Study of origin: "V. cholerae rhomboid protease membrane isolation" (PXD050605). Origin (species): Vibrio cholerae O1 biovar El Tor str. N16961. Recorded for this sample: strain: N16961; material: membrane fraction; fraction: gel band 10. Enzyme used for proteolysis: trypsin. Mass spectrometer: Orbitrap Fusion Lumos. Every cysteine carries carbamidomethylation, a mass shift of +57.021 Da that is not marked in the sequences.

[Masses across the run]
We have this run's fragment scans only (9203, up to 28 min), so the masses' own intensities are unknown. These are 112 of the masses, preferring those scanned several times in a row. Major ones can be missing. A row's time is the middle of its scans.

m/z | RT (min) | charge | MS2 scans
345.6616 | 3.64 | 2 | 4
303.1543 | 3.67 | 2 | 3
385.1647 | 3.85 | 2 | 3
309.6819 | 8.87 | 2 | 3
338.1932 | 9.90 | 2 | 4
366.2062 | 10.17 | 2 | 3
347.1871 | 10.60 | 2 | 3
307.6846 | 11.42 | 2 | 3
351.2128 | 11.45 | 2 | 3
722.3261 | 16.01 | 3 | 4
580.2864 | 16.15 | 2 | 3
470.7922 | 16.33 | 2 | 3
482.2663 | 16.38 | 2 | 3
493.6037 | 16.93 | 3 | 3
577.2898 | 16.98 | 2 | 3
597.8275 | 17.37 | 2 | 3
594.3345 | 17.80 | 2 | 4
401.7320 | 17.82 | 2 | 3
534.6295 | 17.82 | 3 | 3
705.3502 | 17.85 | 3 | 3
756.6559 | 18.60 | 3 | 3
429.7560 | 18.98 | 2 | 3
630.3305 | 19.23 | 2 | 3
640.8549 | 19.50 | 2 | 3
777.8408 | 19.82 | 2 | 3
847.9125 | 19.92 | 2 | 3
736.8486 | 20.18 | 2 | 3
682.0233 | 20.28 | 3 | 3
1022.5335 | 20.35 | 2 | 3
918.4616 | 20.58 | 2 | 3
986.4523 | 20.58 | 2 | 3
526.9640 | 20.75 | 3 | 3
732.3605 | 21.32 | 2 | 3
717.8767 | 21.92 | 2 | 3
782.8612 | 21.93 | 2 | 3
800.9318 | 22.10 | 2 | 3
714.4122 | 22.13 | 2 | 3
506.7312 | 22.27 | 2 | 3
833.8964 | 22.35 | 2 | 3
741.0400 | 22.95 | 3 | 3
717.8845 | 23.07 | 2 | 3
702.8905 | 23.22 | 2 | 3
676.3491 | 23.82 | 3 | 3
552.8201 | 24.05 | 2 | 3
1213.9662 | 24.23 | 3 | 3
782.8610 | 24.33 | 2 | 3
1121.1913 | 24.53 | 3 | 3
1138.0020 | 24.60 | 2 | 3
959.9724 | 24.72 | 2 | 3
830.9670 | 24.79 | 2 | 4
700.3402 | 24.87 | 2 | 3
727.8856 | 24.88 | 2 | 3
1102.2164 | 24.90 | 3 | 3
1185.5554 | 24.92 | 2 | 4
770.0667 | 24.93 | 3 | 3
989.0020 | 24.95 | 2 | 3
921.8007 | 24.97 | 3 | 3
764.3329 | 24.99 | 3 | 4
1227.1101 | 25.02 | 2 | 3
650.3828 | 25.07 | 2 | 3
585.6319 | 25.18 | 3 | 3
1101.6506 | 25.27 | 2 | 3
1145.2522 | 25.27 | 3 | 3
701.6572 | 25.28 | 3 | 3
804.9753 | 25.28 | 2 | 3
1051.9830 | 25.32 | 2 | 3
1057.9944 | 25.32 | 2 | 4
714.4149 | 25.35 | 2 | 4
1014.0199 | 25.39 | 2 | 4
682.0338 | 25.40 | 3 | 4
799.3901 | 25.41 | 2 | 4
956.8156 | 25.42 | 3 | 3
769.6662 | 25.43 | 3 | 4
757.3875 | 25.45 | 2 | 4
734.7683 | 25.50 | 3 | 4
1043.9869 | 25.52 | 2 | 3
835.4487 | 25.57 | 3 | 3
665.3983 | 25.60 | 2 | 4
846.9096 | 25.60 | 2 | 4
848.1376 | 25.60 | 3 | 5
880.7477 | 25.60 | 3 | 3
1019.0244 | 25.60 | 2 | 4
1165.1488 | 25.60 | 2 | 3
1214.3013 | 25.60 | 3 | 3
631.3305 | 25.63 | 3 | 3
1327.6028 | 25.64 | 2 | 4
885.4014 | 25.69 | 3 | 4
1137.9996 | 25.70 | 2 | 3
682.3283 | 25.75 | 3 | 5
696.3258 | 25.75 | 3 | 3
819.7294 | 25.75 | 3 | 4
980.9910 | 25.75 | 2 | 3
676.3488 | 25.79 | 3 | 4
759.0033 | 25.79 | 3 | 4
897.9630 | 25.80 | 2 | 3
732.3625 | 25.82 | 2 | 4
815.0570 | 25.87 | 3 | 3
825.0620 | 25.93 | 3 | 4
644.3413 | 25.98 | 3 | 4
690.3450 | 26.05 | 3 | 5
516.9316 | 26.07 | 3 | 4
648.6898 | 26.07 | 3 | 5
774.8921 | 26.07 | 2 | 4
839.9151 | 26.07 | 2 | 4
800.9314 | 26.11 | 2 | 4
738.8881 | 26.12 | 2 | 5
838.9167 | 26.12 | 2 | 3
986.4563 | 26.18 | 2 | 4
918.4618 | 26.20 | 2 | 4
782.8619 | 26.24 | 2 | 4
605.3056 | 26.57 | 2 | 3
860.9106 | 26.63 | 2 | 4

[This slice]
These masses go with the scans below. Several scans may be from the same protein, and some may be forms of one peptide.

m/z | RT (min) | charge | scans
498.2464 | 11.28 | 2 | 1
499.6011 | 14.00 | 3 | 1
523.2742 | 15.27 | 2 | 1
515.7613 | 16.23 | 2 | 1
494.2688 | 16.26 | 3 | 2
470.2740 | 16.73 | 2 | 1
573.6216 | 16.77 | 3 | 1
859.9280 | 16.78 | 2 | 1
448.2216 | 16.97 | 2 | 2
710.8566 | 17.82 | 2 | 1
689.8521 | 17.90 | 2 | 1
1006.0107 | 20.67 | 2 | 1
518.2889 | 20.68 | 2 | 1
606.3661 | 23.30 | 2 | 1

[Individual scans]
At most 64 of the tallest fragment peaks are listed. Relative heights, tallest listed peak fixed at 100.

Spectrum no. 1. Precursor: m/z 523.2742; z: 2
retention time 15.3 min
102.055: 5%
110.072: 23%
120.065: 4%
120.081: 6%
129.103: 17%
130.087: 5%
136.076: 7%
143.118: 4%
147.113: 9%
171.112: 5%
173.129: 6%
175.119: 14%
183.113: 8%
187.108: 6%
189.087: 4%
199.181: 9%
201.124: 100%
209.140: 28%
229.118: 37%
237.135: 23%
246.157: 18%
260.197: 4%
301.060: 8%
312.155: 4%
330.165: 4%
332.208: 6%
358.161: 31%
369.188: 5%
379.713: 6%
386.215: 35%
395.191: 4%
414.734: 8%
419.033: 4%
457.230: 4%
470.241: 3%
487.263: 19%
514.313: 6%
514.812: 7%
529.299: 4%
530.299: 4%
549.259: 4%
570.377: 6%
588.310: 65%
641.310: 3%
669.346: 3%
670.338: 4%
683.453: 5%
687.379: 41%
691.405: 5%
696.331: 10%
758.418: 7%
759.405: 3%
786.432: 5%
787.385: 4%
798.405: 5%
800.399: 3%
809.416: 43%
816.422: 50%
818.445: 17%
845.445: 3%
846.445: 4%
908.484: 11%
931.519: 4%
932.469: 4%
First choice: HVLFSTDAR
Confidence: 95%
Protein: Chaperonin GroEL 2 (groEL2, Q9KLC6)
Assigned peaks:
| m/z | ion |
|---|---|
| 110.072 | Imm-H |
| 120.081 | Imm-F |
| 175.119 | y1 |
| 209.140 | a2 |
| 237.135 | b2 |
| 246.157 | y2 |
| 332.208 | b3-H2O |
| 549.259 | y5 |
| 696.331 | y6 |
| 800.399 | b7 |
| 809.416 | y7 |
| 908.484 | y8 |
Probable co-eluting peptide: DIEVTTPGGR (2+, m/z 522.77): b2 229.118, b3 358.161, y4 386.215, b4 457.230, y5 487.263, y6 588.310, y7 687.379, y8 816.422

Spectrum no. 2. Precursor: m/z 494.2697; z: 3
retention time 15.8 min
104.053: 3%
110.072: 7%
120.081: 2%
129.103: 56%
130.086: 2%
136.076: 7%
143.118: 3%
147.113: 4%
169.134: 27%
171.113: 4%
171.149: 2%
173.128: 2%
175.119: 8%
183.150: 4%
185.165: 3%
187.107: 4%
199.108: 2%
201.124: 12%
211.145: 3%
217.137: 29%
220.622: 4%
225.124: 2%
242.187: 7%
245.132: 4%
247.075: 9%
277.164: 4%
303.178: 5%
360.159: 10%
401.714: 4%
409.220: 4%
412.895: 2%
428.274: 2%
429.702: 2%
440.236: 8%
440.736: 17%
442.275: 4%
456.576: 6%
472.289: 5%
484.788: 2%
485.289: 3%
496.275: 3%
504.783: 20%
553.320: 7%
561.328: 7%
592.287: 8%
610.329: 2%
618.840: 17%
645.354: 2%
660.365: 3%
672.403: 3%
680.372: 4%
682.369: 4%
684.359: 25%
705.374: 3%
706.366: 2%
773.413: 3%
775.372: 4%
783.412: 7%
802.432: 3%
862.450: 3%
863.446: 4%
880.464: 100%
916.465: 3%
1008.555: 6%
First choice: IMDIKPTELHQR
Confidence: 99%
Protein: Fructose-1,6-bisphosphatase class 1 (fbp, Q9KP35)
Assigned peaks:
| m/z | ion |
|---|---|
| 104.053 | Imm-M |
| 110.072 | Imm-H |
| 171.113 | PT-CO internal |
| 175.119 | y1 |
| 199.108 | PT internal |
| 217.137 | a2 |
| 220.622 | y3^2 |
| 242.187 | IK internal |
| 245.132 | b2 |
| 247.075 | MD internal |
| 277.164 | y4^2 |
| 303.178 | y2 |
| 360.159 | b3 |
| 412.895 | y10^3 |
| 440.236 | y3 |
| 440.736 | y7^2 |
| 456.576 | y11^3 |
| 496.275 | y8-NH3^2 |
| 504.783 | y8^2 |
| 553.320 | y4 |
| 561.328 | y9^2 |
| 610.329 | y10-NH3^2 |
| 618.840 | y10^2 |
| 682.369 | y5 |
| 684.359 | y11^2 |
| 783.412 | y6 |
| 862.450 | y7-H2O |
| 863.446 | y7-NH3 |
| 880.464 | y7 |
| 1008.555 | y8 |

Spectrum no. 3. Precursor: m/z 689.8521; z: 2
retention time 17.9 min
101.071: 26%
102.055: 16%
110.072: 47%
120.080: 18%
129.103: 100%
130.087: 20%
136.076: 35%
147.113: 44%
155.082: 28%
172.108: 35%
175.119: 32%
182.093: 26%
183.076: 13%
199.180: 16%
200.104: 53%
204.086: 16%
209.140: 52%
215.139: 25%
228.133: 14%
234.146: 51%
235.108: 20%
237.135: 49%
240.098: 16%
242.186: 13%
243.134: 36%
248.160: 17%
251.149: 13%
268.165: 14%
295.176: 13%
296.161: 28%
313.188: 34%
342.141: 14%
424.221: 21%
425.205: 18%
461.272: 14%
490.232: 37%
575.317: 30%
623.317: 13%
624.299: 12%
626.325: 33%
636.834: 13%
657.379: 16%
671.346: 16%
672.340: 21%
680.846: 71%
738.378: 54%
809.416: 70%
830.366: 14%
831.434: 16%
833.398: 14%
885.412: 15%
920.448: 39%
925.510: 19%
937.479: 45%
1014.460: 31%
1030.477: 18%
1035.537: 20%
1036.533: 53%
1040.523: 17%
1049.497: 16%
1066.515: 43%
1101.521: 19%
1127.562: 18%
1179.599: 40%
First choice: QALEQAYNNISK
Confidence: 99%
Protein: Histidinol dehydrogenase (hisD, Q9F854)
Assigned peaks:
| m/z | ion |
|---|---|
| 101.071 | a1 |
| 102.055 | Imm-E |
| 129.103 | y1-H2O |
| 130.087 | y1-NH3 |
| 136.076 | Imm-Y |
| 147.113 | y1 |
| 172.108 | a2 |
| 182.093 | b2-H2O |
| 183.076 | b2-NH3 |
| 200.104 | b2 |
| 215.139 | LE-CO internal |
| 228.133 | NI internal |
| 234.146 | y2 |
| 235.108 | AY internal |
| 243.134 | LE internal |
| 295.176 | b3-H2O |
| 296.161 | b3-NH3 |
| 313.188 | b3 |
| 424.221 | b4-H2O |
| 425.205 | b4-NH3 |
| 461.272 | y4 |
| 575.317 | y5 |
| 623.317 | b6-H2O |
| 624.299 | b6-NH3 |
| 680.846 | prec-H2O^2 |
| 738.378 | y6 |
| 809.416 | y7 |
| 920.448 | y8-NH3 |
| 937.479 | y8 |
| 1014.460 | b9-H2O |
| 1049.497 | y9-NH3 |
| 1066.515 | y9 |
| 1179.599 | y10 |

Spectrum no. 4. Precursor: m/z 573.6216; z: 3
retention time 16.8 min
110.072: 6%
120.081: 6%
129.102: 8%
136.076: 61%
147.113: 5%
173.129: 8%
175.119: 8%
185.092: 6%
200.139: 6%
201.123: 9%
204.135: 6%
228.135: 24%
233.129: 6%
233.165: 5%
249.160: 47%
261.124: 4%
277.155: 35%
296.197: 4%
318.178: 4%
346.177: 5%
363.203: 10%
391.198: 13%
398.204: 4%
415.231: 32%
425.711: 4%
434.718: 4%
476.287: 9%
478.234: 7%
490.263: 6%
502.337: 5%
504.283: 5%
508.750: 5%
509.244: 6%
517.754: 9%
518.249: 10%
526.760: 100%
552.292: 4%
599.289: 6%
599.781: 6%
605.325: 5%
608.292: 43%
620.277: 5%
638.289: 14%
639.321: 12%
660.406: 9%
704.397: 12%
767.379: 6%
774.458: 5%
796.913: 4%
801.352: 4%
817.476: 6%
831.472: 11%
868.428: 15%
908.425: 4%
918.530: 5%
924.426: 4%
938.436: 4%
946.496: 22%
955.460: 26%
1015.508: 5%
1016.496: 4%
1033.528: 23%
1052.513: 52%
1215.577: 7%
First choice: GGIYLYPSTQSHPNGK
Confidence: 99%
Protein: Fructose-1,6-bisphosphatase class 1 (fbp, Q9KP35)
Assigned peaks:
| m/z | ion |
|---|---|
| 110.072 | Imm-H |
| 129.102 | y1-H2O |
| 136.076 | Imm-Y |
| 147.113 | y1 |
| 185.092 | PS internal |
| 200.139 | a3 |
| 204.135 | y2 |
| 228.135 | b3 |
| 233.129 | YP-CO internal |
| 249.160 | IY-CO internal |
| 261.124 | YP internal |
| 277.155 | IY internal |
| 318.178 | y3 |
| 363.203 | a4 |
| 391.198 | b4 |
| 398.204 | y4-NH3 |
| 415.231 | y4 |
| 425.711 | y8-H2O^2 |
| 434.718 | y8^2 |
| 476.287 | a5 |
| 478.234 | y9^2 |
| 504.283 | b5 |
| 517.754 | y10-H2O^2 |
| 518.249 | y10-NH3^2 |
| 526.760 | y10^2 |
| 552.292 | y5 |
| 599.289 | y11-H2O^2 |
| 599.781 | y11-NH3^2 |
| 608.292 | y11^2 |
| 638.289 | PSTQSH internal |
| 639.321 | y6 |
| 767.379 | y7 |
| 868.428 | y8 |
| 938.436 | y9-NH3 |
| 955.460 | y9 |
| 1052.513 | y10 |
| 1215.577 | y11 |
Probable co-eluting peptide: ISDGNGTLTLR (2+, m/z 573.81): y1 175.119, b2 201.123, y4 502.337, y6 660.406, y8 831.472, y9 946.496, y10 1033.528

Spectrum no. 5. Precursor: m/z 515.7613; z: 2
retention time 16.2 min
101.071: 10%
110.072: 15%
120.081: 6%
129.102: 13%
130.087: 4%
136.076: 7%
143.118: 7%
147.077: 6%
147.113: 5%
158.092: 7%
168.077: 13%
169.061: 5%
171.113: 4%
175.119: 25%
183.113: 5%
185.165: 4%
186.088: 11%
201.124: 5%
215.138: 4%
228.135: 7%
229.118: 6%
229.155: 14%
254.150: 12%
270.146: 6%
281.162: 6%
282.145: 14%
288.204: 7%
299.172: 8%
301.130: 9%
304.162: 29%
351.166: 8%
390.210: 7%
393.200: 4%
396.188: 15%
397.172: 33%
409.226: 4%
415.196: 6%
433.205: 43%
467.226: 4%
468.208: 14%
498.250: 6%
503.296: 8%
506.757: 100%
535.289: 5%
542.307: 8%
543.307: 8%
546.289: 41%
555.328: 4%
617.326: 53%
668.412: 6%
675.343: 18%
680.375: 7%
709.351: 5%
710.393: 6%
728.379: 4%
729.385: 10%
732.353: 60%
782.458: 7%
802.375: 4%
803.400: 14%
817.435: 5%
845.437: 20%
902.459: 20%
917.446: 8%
First choice: QGLDAIEER
Confidence: 99%
Protein: Cell division protein FtsB (ftsB, Q9KUJ3)
Assigned peaks:
| m/z | ion |
|---|---|
| 101.071 | a1 |
| 143.118 | GL-CO internal |
| 158.092 | a2 |
| 168.077 | b2-H2O |
| 169.061 | b2-NH3 |
| 171.113 | GL internal |
| 175.119 | y1 |
| 186.088 | b2 |
| 201.124 | LD-CO internal |
| 229.118 | LD internal |
| 281.162 | b3-H2O |
| 282.145 | b3-NH3 |
| 299.172 | b3 |
| 304.162 | y2 |
| 396.188 | b4-H2O |
| 397.172 | b4-NH3 |
| 415.196 | y3-H2O |
| 433.205 | y3 |
| 467.226 | b5-H2O |
| 468.208 | b5-NH3 |
| 506.757 | prec-H2O^2 |
| 546.289 | y4 |
| 617.326 | y5 |
| 709.351 | b7-H2O |
| 732.353 | y6 |
| 845.437 | y7 |
| 902.459 | y8 |

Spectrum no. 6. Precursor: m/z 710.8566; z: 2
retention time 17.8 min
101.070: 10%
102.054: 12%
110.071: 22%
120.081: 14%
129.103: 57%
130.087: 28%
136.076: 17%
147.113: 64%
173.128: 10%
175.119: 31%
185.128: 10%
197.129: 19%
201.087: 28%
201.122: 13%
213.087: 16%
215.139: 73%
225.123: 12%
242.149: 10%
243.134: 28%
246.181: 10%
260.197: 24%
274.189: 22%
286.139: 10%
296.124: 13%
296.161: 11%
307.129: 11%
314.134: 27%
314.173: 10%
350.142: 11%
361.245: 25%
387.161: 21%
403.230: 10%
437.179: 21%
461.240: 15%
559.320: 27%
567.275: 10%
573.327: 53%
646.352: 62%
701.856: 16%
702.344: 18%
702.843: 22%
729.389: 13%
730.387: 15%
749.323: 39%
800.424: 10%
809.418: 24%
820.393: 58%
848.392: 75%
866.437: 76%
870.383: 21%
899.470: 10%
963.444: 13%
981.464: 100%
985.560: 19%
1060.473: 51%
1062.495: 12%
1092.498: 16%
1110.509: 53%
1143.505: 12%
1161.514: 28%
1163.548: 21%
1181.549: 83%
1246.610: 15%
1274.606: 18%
First choice: RDDFSQVPDTLK
Confidence: 99%
Protein: YcgL domain-containing protein VC_1957 (VC_1957, Q9KQP1) (or a close relative)
Assigned peaks:
| m/z | ion |
|---|---|
| 101.070 | Imm-Q |
| 120.081 | Imm-F |
| 129.103 | y1-H2O |
| 130.087 | y1-NH3 |
| 147.113 | y1 |
| 260.197 | y2 |
| 296.124 | PDT-H2O internal |
| 314.134 | PDT internal |
| 361.245 | y3 |
| 387.161 | b3 |
| 573.327 | y5 |
| 701.856 | prec-H2O^2 |
| 702.344 | prec-NH3^2 |
| 702.843 | prec-NH3^2 iso1 |
| 749.323 | b6 |
| 820.393 | a7 |
| 848.392 | b7 |
| 1060.473 | b9 |
| 1143.505 | b10-H2O |
| 1161.514 | b10 |
| 1246.610 | y11-H2O |
| 1274.606 | b11 |

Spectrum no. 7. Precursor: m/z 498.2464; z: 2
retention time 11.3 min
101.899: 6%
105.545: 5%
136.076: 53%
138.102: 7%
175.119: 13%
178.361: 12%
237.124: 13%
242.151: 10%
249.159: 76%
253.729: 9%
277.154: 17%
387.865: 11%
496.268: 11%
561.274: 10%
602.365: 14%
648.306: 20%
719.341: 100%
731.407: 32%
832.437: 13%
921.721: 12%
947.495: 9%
First choice: YIASSNANR
Confidence: 99%
Protein: Dual-specificity RNA methyltransferase RlmN (rlmN, Q9KTX3)
Assigned peaks:
| m/z | ion |
|---|---|
| 136.076 | Imm-Y |
| 175.119 | y1 |
| 249.159 | a2 |
| 277.154 | b2 |
| 561.274 | y5 |
| 648.306 | y6 |
| 719.341 | y7 |

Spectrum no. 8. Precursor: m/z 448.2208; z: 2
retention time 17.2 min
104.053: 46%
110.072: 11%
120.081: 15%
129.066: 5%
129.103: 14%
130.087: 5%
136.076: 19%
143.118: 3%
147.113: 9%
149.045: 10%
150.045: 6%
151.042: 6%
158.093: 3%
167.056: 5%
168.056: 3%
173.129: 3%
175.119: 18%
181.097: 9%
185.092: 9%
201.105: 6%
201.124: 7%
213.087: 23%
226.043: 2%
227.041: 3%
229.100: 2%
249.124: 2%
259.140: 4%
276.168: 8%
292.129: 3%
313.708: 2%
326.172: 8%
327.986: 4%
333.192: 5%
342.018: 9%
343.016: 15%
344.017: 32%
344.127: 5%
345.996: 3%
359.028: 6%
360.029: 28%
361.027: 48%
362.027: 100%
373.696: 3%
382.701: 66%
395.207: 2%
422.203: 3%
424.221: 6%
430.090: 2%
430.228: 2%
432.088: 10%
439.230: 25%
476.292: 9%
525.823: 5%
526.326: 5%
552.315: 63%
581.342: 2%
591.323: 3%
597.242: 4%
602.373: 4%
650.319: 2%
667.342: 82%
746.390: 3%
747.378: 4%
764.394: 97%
First choice: MPDLYTR
Confidence: 99%
Protein: Na+/H+ antiporter subunit G (VC_A0152, Q9KN14)
Assigned peaks:
| m/z | ion |
|---|---|
| 104.053 | Imm-M |
| 136.076 | Imm-Y |
| 158.093 | y1-NH3 |
| 175.119 | y1 |
| 185.092 | PD-CO internal |
| 201.105 | a2 |
| 213.087 | PD internal |
| 229.100 | b2 |
| 259.140 | y2-NH3 |
| 276.168 | y2 |
| 326.172 | PDL internal |
| 344.127 | b3 |
| 373.696 | y6-H2O^2 |
| 382.701 | y6^2 |
| 422.203 | y3-NH3 |
| 439.230 | y3 |
| 552.315 | y4 |
| 650.319 | y5-NH3 |
| 667.342 | y5 |
| 746.390 | y6-H2O |
| 764.394 | y6 |

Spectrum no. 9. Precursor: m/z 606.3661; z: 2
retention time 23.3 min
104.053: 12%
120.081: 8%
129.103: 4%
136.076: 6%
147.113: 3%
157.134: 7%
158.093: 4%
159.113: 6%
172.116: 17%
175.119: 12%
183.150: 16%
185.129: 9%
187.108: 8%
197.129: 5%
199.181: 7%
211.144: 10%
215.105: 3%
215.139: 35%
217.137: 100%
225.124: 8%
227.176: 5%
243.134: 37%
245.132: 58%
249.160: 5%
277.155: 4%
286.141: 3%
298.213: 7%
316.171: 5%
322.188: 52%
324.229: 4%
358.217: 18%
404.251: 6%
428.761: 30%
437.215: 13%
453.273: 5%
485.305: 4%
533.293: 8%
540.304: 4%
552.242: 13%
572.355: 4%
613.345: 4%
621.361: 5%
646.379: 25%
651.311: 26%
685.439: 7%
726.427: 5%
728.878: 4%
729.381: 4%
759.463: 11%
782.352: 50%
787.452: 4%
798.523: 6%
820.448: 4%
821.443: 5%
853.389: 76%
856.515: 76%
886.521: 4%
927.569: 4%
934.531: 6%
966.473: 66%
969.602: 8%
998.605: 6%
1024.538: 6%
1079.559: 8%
First choice: ELLPILESVAK
Confidence: 99%
Protein: Chaperonin GroEL 2 (groEL2, Q9KLC6)
Assigned peaks:
| m/z | ion |
|---|---|
| 129.103 | y1-H2O |
| 147.113 | y1 |
| 215.139 | a2 |
| 225.124 | b2-H2O |
| 243.134 | b2 |
| 324.229 | LLP internal |
| 404.251 | y4 |
| 428.761 | y8^2 |
| 453.273 | b4 |
| 485.305 | y9^2 |
| 533.293 | y5 |
| 540.304 | PILES internal |
| 646.379 | y6 |
| 759.463 | y7 |
| 856.515 | y8 |
| 969.602 | y9 |
Probable co-eluting peptide: MLLAMVDDFR (2+, m/z 605.80): y1 175.119, b2 245.132, y2 322.188, b3 358.217, y3 437.215, y4 552.242, y5 651.311, y6 782.352, y7 853.389, y8 966.473, y9 1079.559

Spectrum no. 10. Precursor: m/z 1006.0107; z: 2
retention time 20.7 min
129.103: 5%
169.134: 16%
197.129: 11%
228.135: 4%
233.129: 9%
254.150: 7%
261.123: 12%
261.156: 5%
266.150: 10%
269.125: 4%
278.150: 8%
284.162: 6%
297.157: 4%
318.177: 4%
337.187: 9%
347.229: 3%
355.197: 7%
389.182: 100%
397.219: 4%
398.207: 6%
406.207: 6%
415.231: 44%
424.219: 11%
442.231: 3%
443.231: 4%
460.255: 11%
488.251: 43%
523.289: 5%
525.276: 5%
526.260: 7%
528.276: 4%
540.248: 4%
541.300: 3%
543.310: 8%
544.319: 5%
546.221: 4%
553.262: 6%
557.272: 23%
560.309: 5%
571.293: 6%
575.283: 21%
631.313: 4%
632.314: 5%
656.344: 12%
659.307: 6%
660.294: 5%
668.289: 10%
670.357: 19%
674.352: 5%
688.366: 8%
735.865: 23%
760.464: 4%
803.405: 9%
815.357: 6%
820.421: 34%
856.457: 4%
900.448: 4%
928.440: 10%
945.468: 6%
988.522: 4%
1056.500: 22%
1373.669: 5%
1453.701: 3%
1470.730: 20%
First choice: VSPVGTPPTQEDFLQPGNK
Confidence: 90%
Protein: Fructose-1,6-bisphosphatase class 1 (fbp, Q9KP35)
Assigned peaks:
| m/z | ion |
|---|---|
| 129.103 | y1-H2O |
| 254.150 | PVG internal |
| 261.156 | y2 |
| 266.150 | b3-H2O |
| 269.125 | PGN internal |
| 284.162 | b3 |
| 318.177 | y3 |
| 355.197 | PVGT internal |
| 397.219 | y4-H2O |
| 398.207 | y4-NH3 |
| 415.231 | y4 |
| 424.219 | PPTQ internal |
| 523.289 | b6-H2O |
| 526.260 | y5-NH3 |
| 541.300 | b6 |
| 553.262 | PPTQE internal |
| 668.289 | PPTQED internal |
| 735.865 | y13^2 |
| 900.448 | y8-H2O |
| 1373.669 | y12 |
| 1453.701 | y13-NH3 |
| 1470.730 | y13 |

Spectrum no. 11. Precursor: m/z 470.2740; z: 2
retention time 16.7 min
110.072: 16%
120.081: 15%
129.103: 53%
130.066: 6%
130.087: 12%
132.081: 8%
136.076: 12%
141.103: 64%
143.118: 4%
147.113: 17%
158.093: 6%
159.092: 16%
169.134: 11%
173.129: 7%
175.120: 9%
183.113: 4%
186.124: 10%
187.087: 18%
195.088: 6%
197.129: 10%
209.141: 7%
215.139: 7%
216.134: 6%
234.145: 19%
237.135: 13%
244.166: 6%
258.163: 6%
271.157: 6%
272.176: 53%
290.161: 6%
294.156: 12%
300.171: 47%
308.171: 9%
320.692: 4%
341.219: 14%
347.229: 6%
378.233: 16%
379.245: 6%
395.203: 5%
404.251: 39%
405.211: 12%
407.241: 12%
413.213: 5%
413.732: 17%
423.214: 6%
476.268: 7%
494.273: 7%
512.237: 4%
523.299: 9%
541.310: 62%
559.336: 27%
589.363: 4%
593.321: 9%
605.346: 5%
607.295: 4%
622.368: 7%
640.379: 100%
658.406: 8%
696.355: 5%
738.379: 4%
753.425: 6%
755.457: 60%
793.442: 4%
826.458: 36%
First choice: ERIGHISK
Confidence: 65%
Lower-ranked matches: HGNKGVISK (prob. 5%)
Protein: Transposase (BC353_19120, A0A395U018), if the peptide is right
Assigned peaks under the best match:
| m/z | ion |
|---|---|
| 110.072 | Imm-H |
| 129.103 | y1-H2O |
| 130.087 | y1-NH3 |
| 147.113 | y1 |
| 216.134 | y2-H2O |
| 234.145 | y2 |
| 271.157 | y5^2 |
| 347.229 | y3 |
| 523.299 | y5-H2O |
| 541.310 | y5 |
| 593.321 | b5 |

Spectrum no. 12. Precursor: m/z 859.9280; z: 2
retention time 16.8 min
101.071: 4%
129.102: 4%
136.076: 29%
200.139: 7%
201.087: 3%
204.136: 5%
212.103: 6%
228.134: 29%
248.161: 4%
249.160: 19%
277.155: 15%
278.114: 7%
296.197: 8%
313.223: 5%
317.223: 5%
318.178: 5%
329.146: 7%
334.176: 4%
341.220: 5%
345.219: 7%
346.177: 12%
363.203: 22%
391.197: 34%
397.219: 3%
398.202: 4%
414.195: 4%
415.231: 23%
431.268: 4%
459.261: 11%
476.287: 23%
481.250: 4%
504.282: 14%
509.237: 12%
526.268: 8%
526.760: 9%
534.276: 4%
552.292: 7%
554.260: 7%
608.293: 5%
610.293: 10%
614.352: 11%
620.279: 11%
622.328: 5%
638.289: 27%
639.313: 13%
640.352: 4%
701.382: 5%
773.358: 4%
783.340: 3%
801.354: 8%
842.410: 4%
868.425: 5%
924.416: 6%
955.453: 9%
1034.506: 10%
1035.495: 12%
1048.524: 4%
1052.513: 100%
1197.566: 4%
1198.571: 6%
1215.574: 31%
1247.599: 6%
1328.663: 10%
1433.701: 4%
Same neutral mass as scan 4, in a different charge state and at about the same time. Recurring here: scan 4's y5, y6, y8, y9, y10, y10^2, y11 and y11^2.
First choice: GGIYLYPSTQSHPNGK
Confidence: 99%
Protein: Fructose-1,6-bisphosphatase class 1 (fbp, Q9KP35)
Assigned peaks:
| m/z | ion |
|---|---|
| 101.071 | Imm-Q |
| 129.102 | y1-H2O |
| 136.076 | Imm-Y |
| 200.139 | a3 |
| 204.136 | y2 |
| 212.103 | PN internal |
| 228.134 | b3 |
| 249.160 | IY-CO internal |
| 277.155 | IY internal |
| 318.178 | y3 |
| 334.176 | GIY internal |
| 363.203 | a4 |
| 391.197 | b4 |
| 397.219 | y4-H2O |
| 398.202 | y4-NH3 |
| 415.231 | y4 |
| 476.287 | a5 |
| 504.282 | b5 |
| 526.760 | y10^2 |
| 552.292 | y5 |
| 608.293 | y11^2 |
| 638.289 | PSTQSH internal |
| 639.313 | y6 |
| 868.425 | y8 |
| 955.453 | y9 |
| 1034.506 | y10-H2O |
| 1035.495 | y10-NH3 |
| 1052.513 | y10 |
| 1197.566 | y11-H2O |
| 1198.571 | y11-H2O iso1 |
| 1215.574 | y11 |
| 1328.663 | y12 |

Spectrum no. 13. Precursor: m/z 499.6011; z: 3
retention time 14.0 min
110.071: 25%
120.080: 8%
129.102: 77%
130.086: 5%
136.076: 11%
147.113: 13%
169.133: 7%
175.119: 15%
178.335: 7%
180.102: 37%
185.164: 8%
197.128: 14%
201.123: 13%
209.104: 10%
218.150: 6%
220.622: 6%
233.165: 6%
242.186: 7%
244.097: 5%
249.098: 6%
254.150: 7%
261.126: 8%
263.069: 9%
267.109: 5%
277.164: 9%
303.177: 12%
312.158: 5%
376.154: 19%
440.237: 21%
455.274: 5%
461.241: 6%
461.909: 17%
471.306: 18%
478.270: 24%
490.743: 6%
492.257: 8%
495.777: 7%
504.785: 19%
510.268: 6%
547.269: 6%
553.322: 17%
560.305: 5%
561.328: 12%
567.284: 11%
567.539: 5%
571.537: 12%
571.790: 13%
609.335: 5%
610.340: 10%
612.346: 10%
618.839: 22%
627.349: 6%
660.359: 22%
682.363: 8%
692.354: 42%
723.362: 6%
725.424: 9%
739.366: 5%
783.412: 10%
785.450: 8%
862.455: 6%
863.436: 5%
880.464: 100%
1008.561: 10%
Relative to scan 2, the neutral mass is about 15.99 Da heavier. Recurring here: that scan's y4^2, y5, y6, y7, y8, y8^2, y9^2 and y10^2. Shifted by that mass, divided by the ion's charge: scan 2's b2 to 261.126, b3 to 376.154, y11^2 to 692.354, y11^3 to 461.909.
First choice: IM[+15.9949]DIKPTELHQR
Confidence: 99%
Protein: Fructose-1,6-bisphosphatase class 1 (fbp, Q9KP35)
Assigned peaks:
| m/z | ion |
|---|---|
| 110.071 | Imm-H |
| 175.119 | y1 |
| 197.128 | b2-CH4SO |
| 220.622 | y3^2 |
| 242.186 | IK internal |
| 261.126 | b2 |
| 263.069 | M[+15.9949]D internal |
| 277.164 | y4^2 |
| 303.177 | y2 |
| 312.158 | b3-CH4SO |
| 376.154 | b3 |
| 440.237 | y3 |
| 461.909 | y11^3 |
| 478.270 | prec-CH4SO^3 |
| 495.777 | y8-H2O^2 |
| 504.785 | y8^2 |
| 553.322 | y4 |
| 561.328 | y9^2 |
| 618.839 | y10^2 |
| 660.359 | y11-CH4SO^2 |
| 682.363 | y5 |
| 692.354 | y11^2 |
| 783.412 | y6 |
| 862.455 | y7-H2O |
| 863.436 | y7-NH3 |
| 880.464 | y7 |
| 1008.561 | y8 |

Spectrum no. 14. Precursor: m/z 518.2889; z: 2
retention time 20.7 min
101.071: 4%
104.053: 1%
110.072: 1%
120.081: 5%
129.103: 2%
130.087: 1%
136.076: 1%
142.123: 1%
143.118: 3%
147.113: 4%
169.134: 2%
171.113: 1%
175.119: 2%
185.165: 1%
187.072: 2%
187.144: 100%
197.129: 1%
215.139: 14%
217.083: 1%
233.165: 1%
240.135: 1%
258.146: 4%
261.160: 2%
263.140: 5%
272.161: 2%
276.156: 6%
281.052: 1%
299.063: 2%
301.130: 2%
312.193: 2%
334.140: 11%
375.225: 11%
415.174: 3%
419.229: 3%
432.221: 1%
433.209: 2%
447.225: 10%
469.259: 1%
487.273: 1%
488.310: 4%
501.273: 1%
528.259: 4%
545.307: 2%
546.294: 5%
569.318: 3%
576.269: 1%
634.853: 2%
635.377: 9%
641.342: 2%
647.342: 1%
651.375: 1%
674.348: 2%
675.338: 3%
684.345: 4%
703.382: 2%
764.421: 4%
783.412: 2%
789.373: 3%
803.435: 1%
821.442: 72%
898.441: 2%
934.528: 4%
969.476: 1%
First choice: TLGEFIVEK
Confidence: 99%
Protein: Fructose-1,6-bisphosphatase class 1 (fbp, Q9KP35)
Assigned peaks:
| m/z | ion |
|---|---|
| 120.081 | Imm-F |
| 129.103 | y1-H2O |
| 130.087 | y1-NH3 |
| 143.118 | LG-CO internal |
| 147.113 | y1 |
| 171.113 | LG internal |
| 187.072 | GE internal |
| 187.144 | a2 |
| 197.129 | b2-H2O |
| 215.139 | b2 |
| 233.165 | FI-CO internal |
| 258.146 | y2-H2O |
| 261.160 | FI internal |
| 272.161 | b3 |
| 276.156 | y2 |
| 334.140 | GEF internal |
| 375.225 | y3 |
| 447.225 | LGEF internal |
| 488.310 | y4 |
| 635.377 | y5 |
| 764.421 | y6 |
| 803.435 | y7-H2O |
| 821.442 | y7 |
| 934.528 | y8 |
Probable co-eluting peptide: FHRPILDELQER (3+, m/z 518.28): y1 175.119, y3 432.221, y4 545.307, b5 651.375, y5 674.348, y6 789.373

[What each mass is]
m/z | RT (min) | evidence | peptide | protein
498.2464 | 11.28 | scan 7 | YIASSNANR | rlmN
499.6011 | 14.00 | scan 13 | IM[+15.9949]DIKPTELHQR | fbp
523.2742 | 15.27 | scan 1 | HVLFSTDAR | groEL2
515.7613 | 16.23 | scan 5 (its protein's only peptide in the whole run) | QGLDAIEER | ftsB (rests on one peptide)
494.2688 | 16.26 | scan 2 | IMDIKPTELHQR | fbp
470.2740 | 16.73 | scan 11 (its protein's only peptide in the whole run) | ERIGHISK (uncertain) | Transposase (A0A395U018), if the peptide is right (rests on one peptide)
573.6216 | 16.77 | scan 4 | GGIYLYPSTQSHPNGK | fbp
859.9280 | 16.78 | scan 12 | GGIYLYPSTQSHPNGK | fbp
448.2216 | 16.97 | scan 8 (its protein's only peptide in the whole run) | MPDLYTR | Na+/H+ antiporter subunit G (Q9KN14) (rests on one peptide)
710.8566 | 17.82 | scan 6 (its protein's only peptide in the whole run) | RDDFSQVPDTLK | VC_1957 (or a close relative) (rests on one peptide)
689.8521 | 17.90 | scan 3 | QALEQAYNNISK | hisD
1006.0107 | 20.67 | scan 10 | VSPVGTPPTQEDFLQPGNK | fbp
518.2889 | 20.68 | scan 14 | TLGEFIVEK | fbp
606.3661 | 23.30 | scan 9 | ELLPILESVAK | groEL2

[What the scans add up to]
- Scans 1 and 9: 2 peptides of Chaperonin GroEL 2 (groEL2, Q9KLC6). These scans cover residues 5-13 and 232-242 of its 530 residues.
- Scans 2, 4, 10, 12, 13 and 14: 4 peptides of Fructose-1,6-bisphosphatase class 1 (fbp, Q9KP35). These scans cover residues 6-14, 139-157, 259-274 and 302-313 of its 336 residues.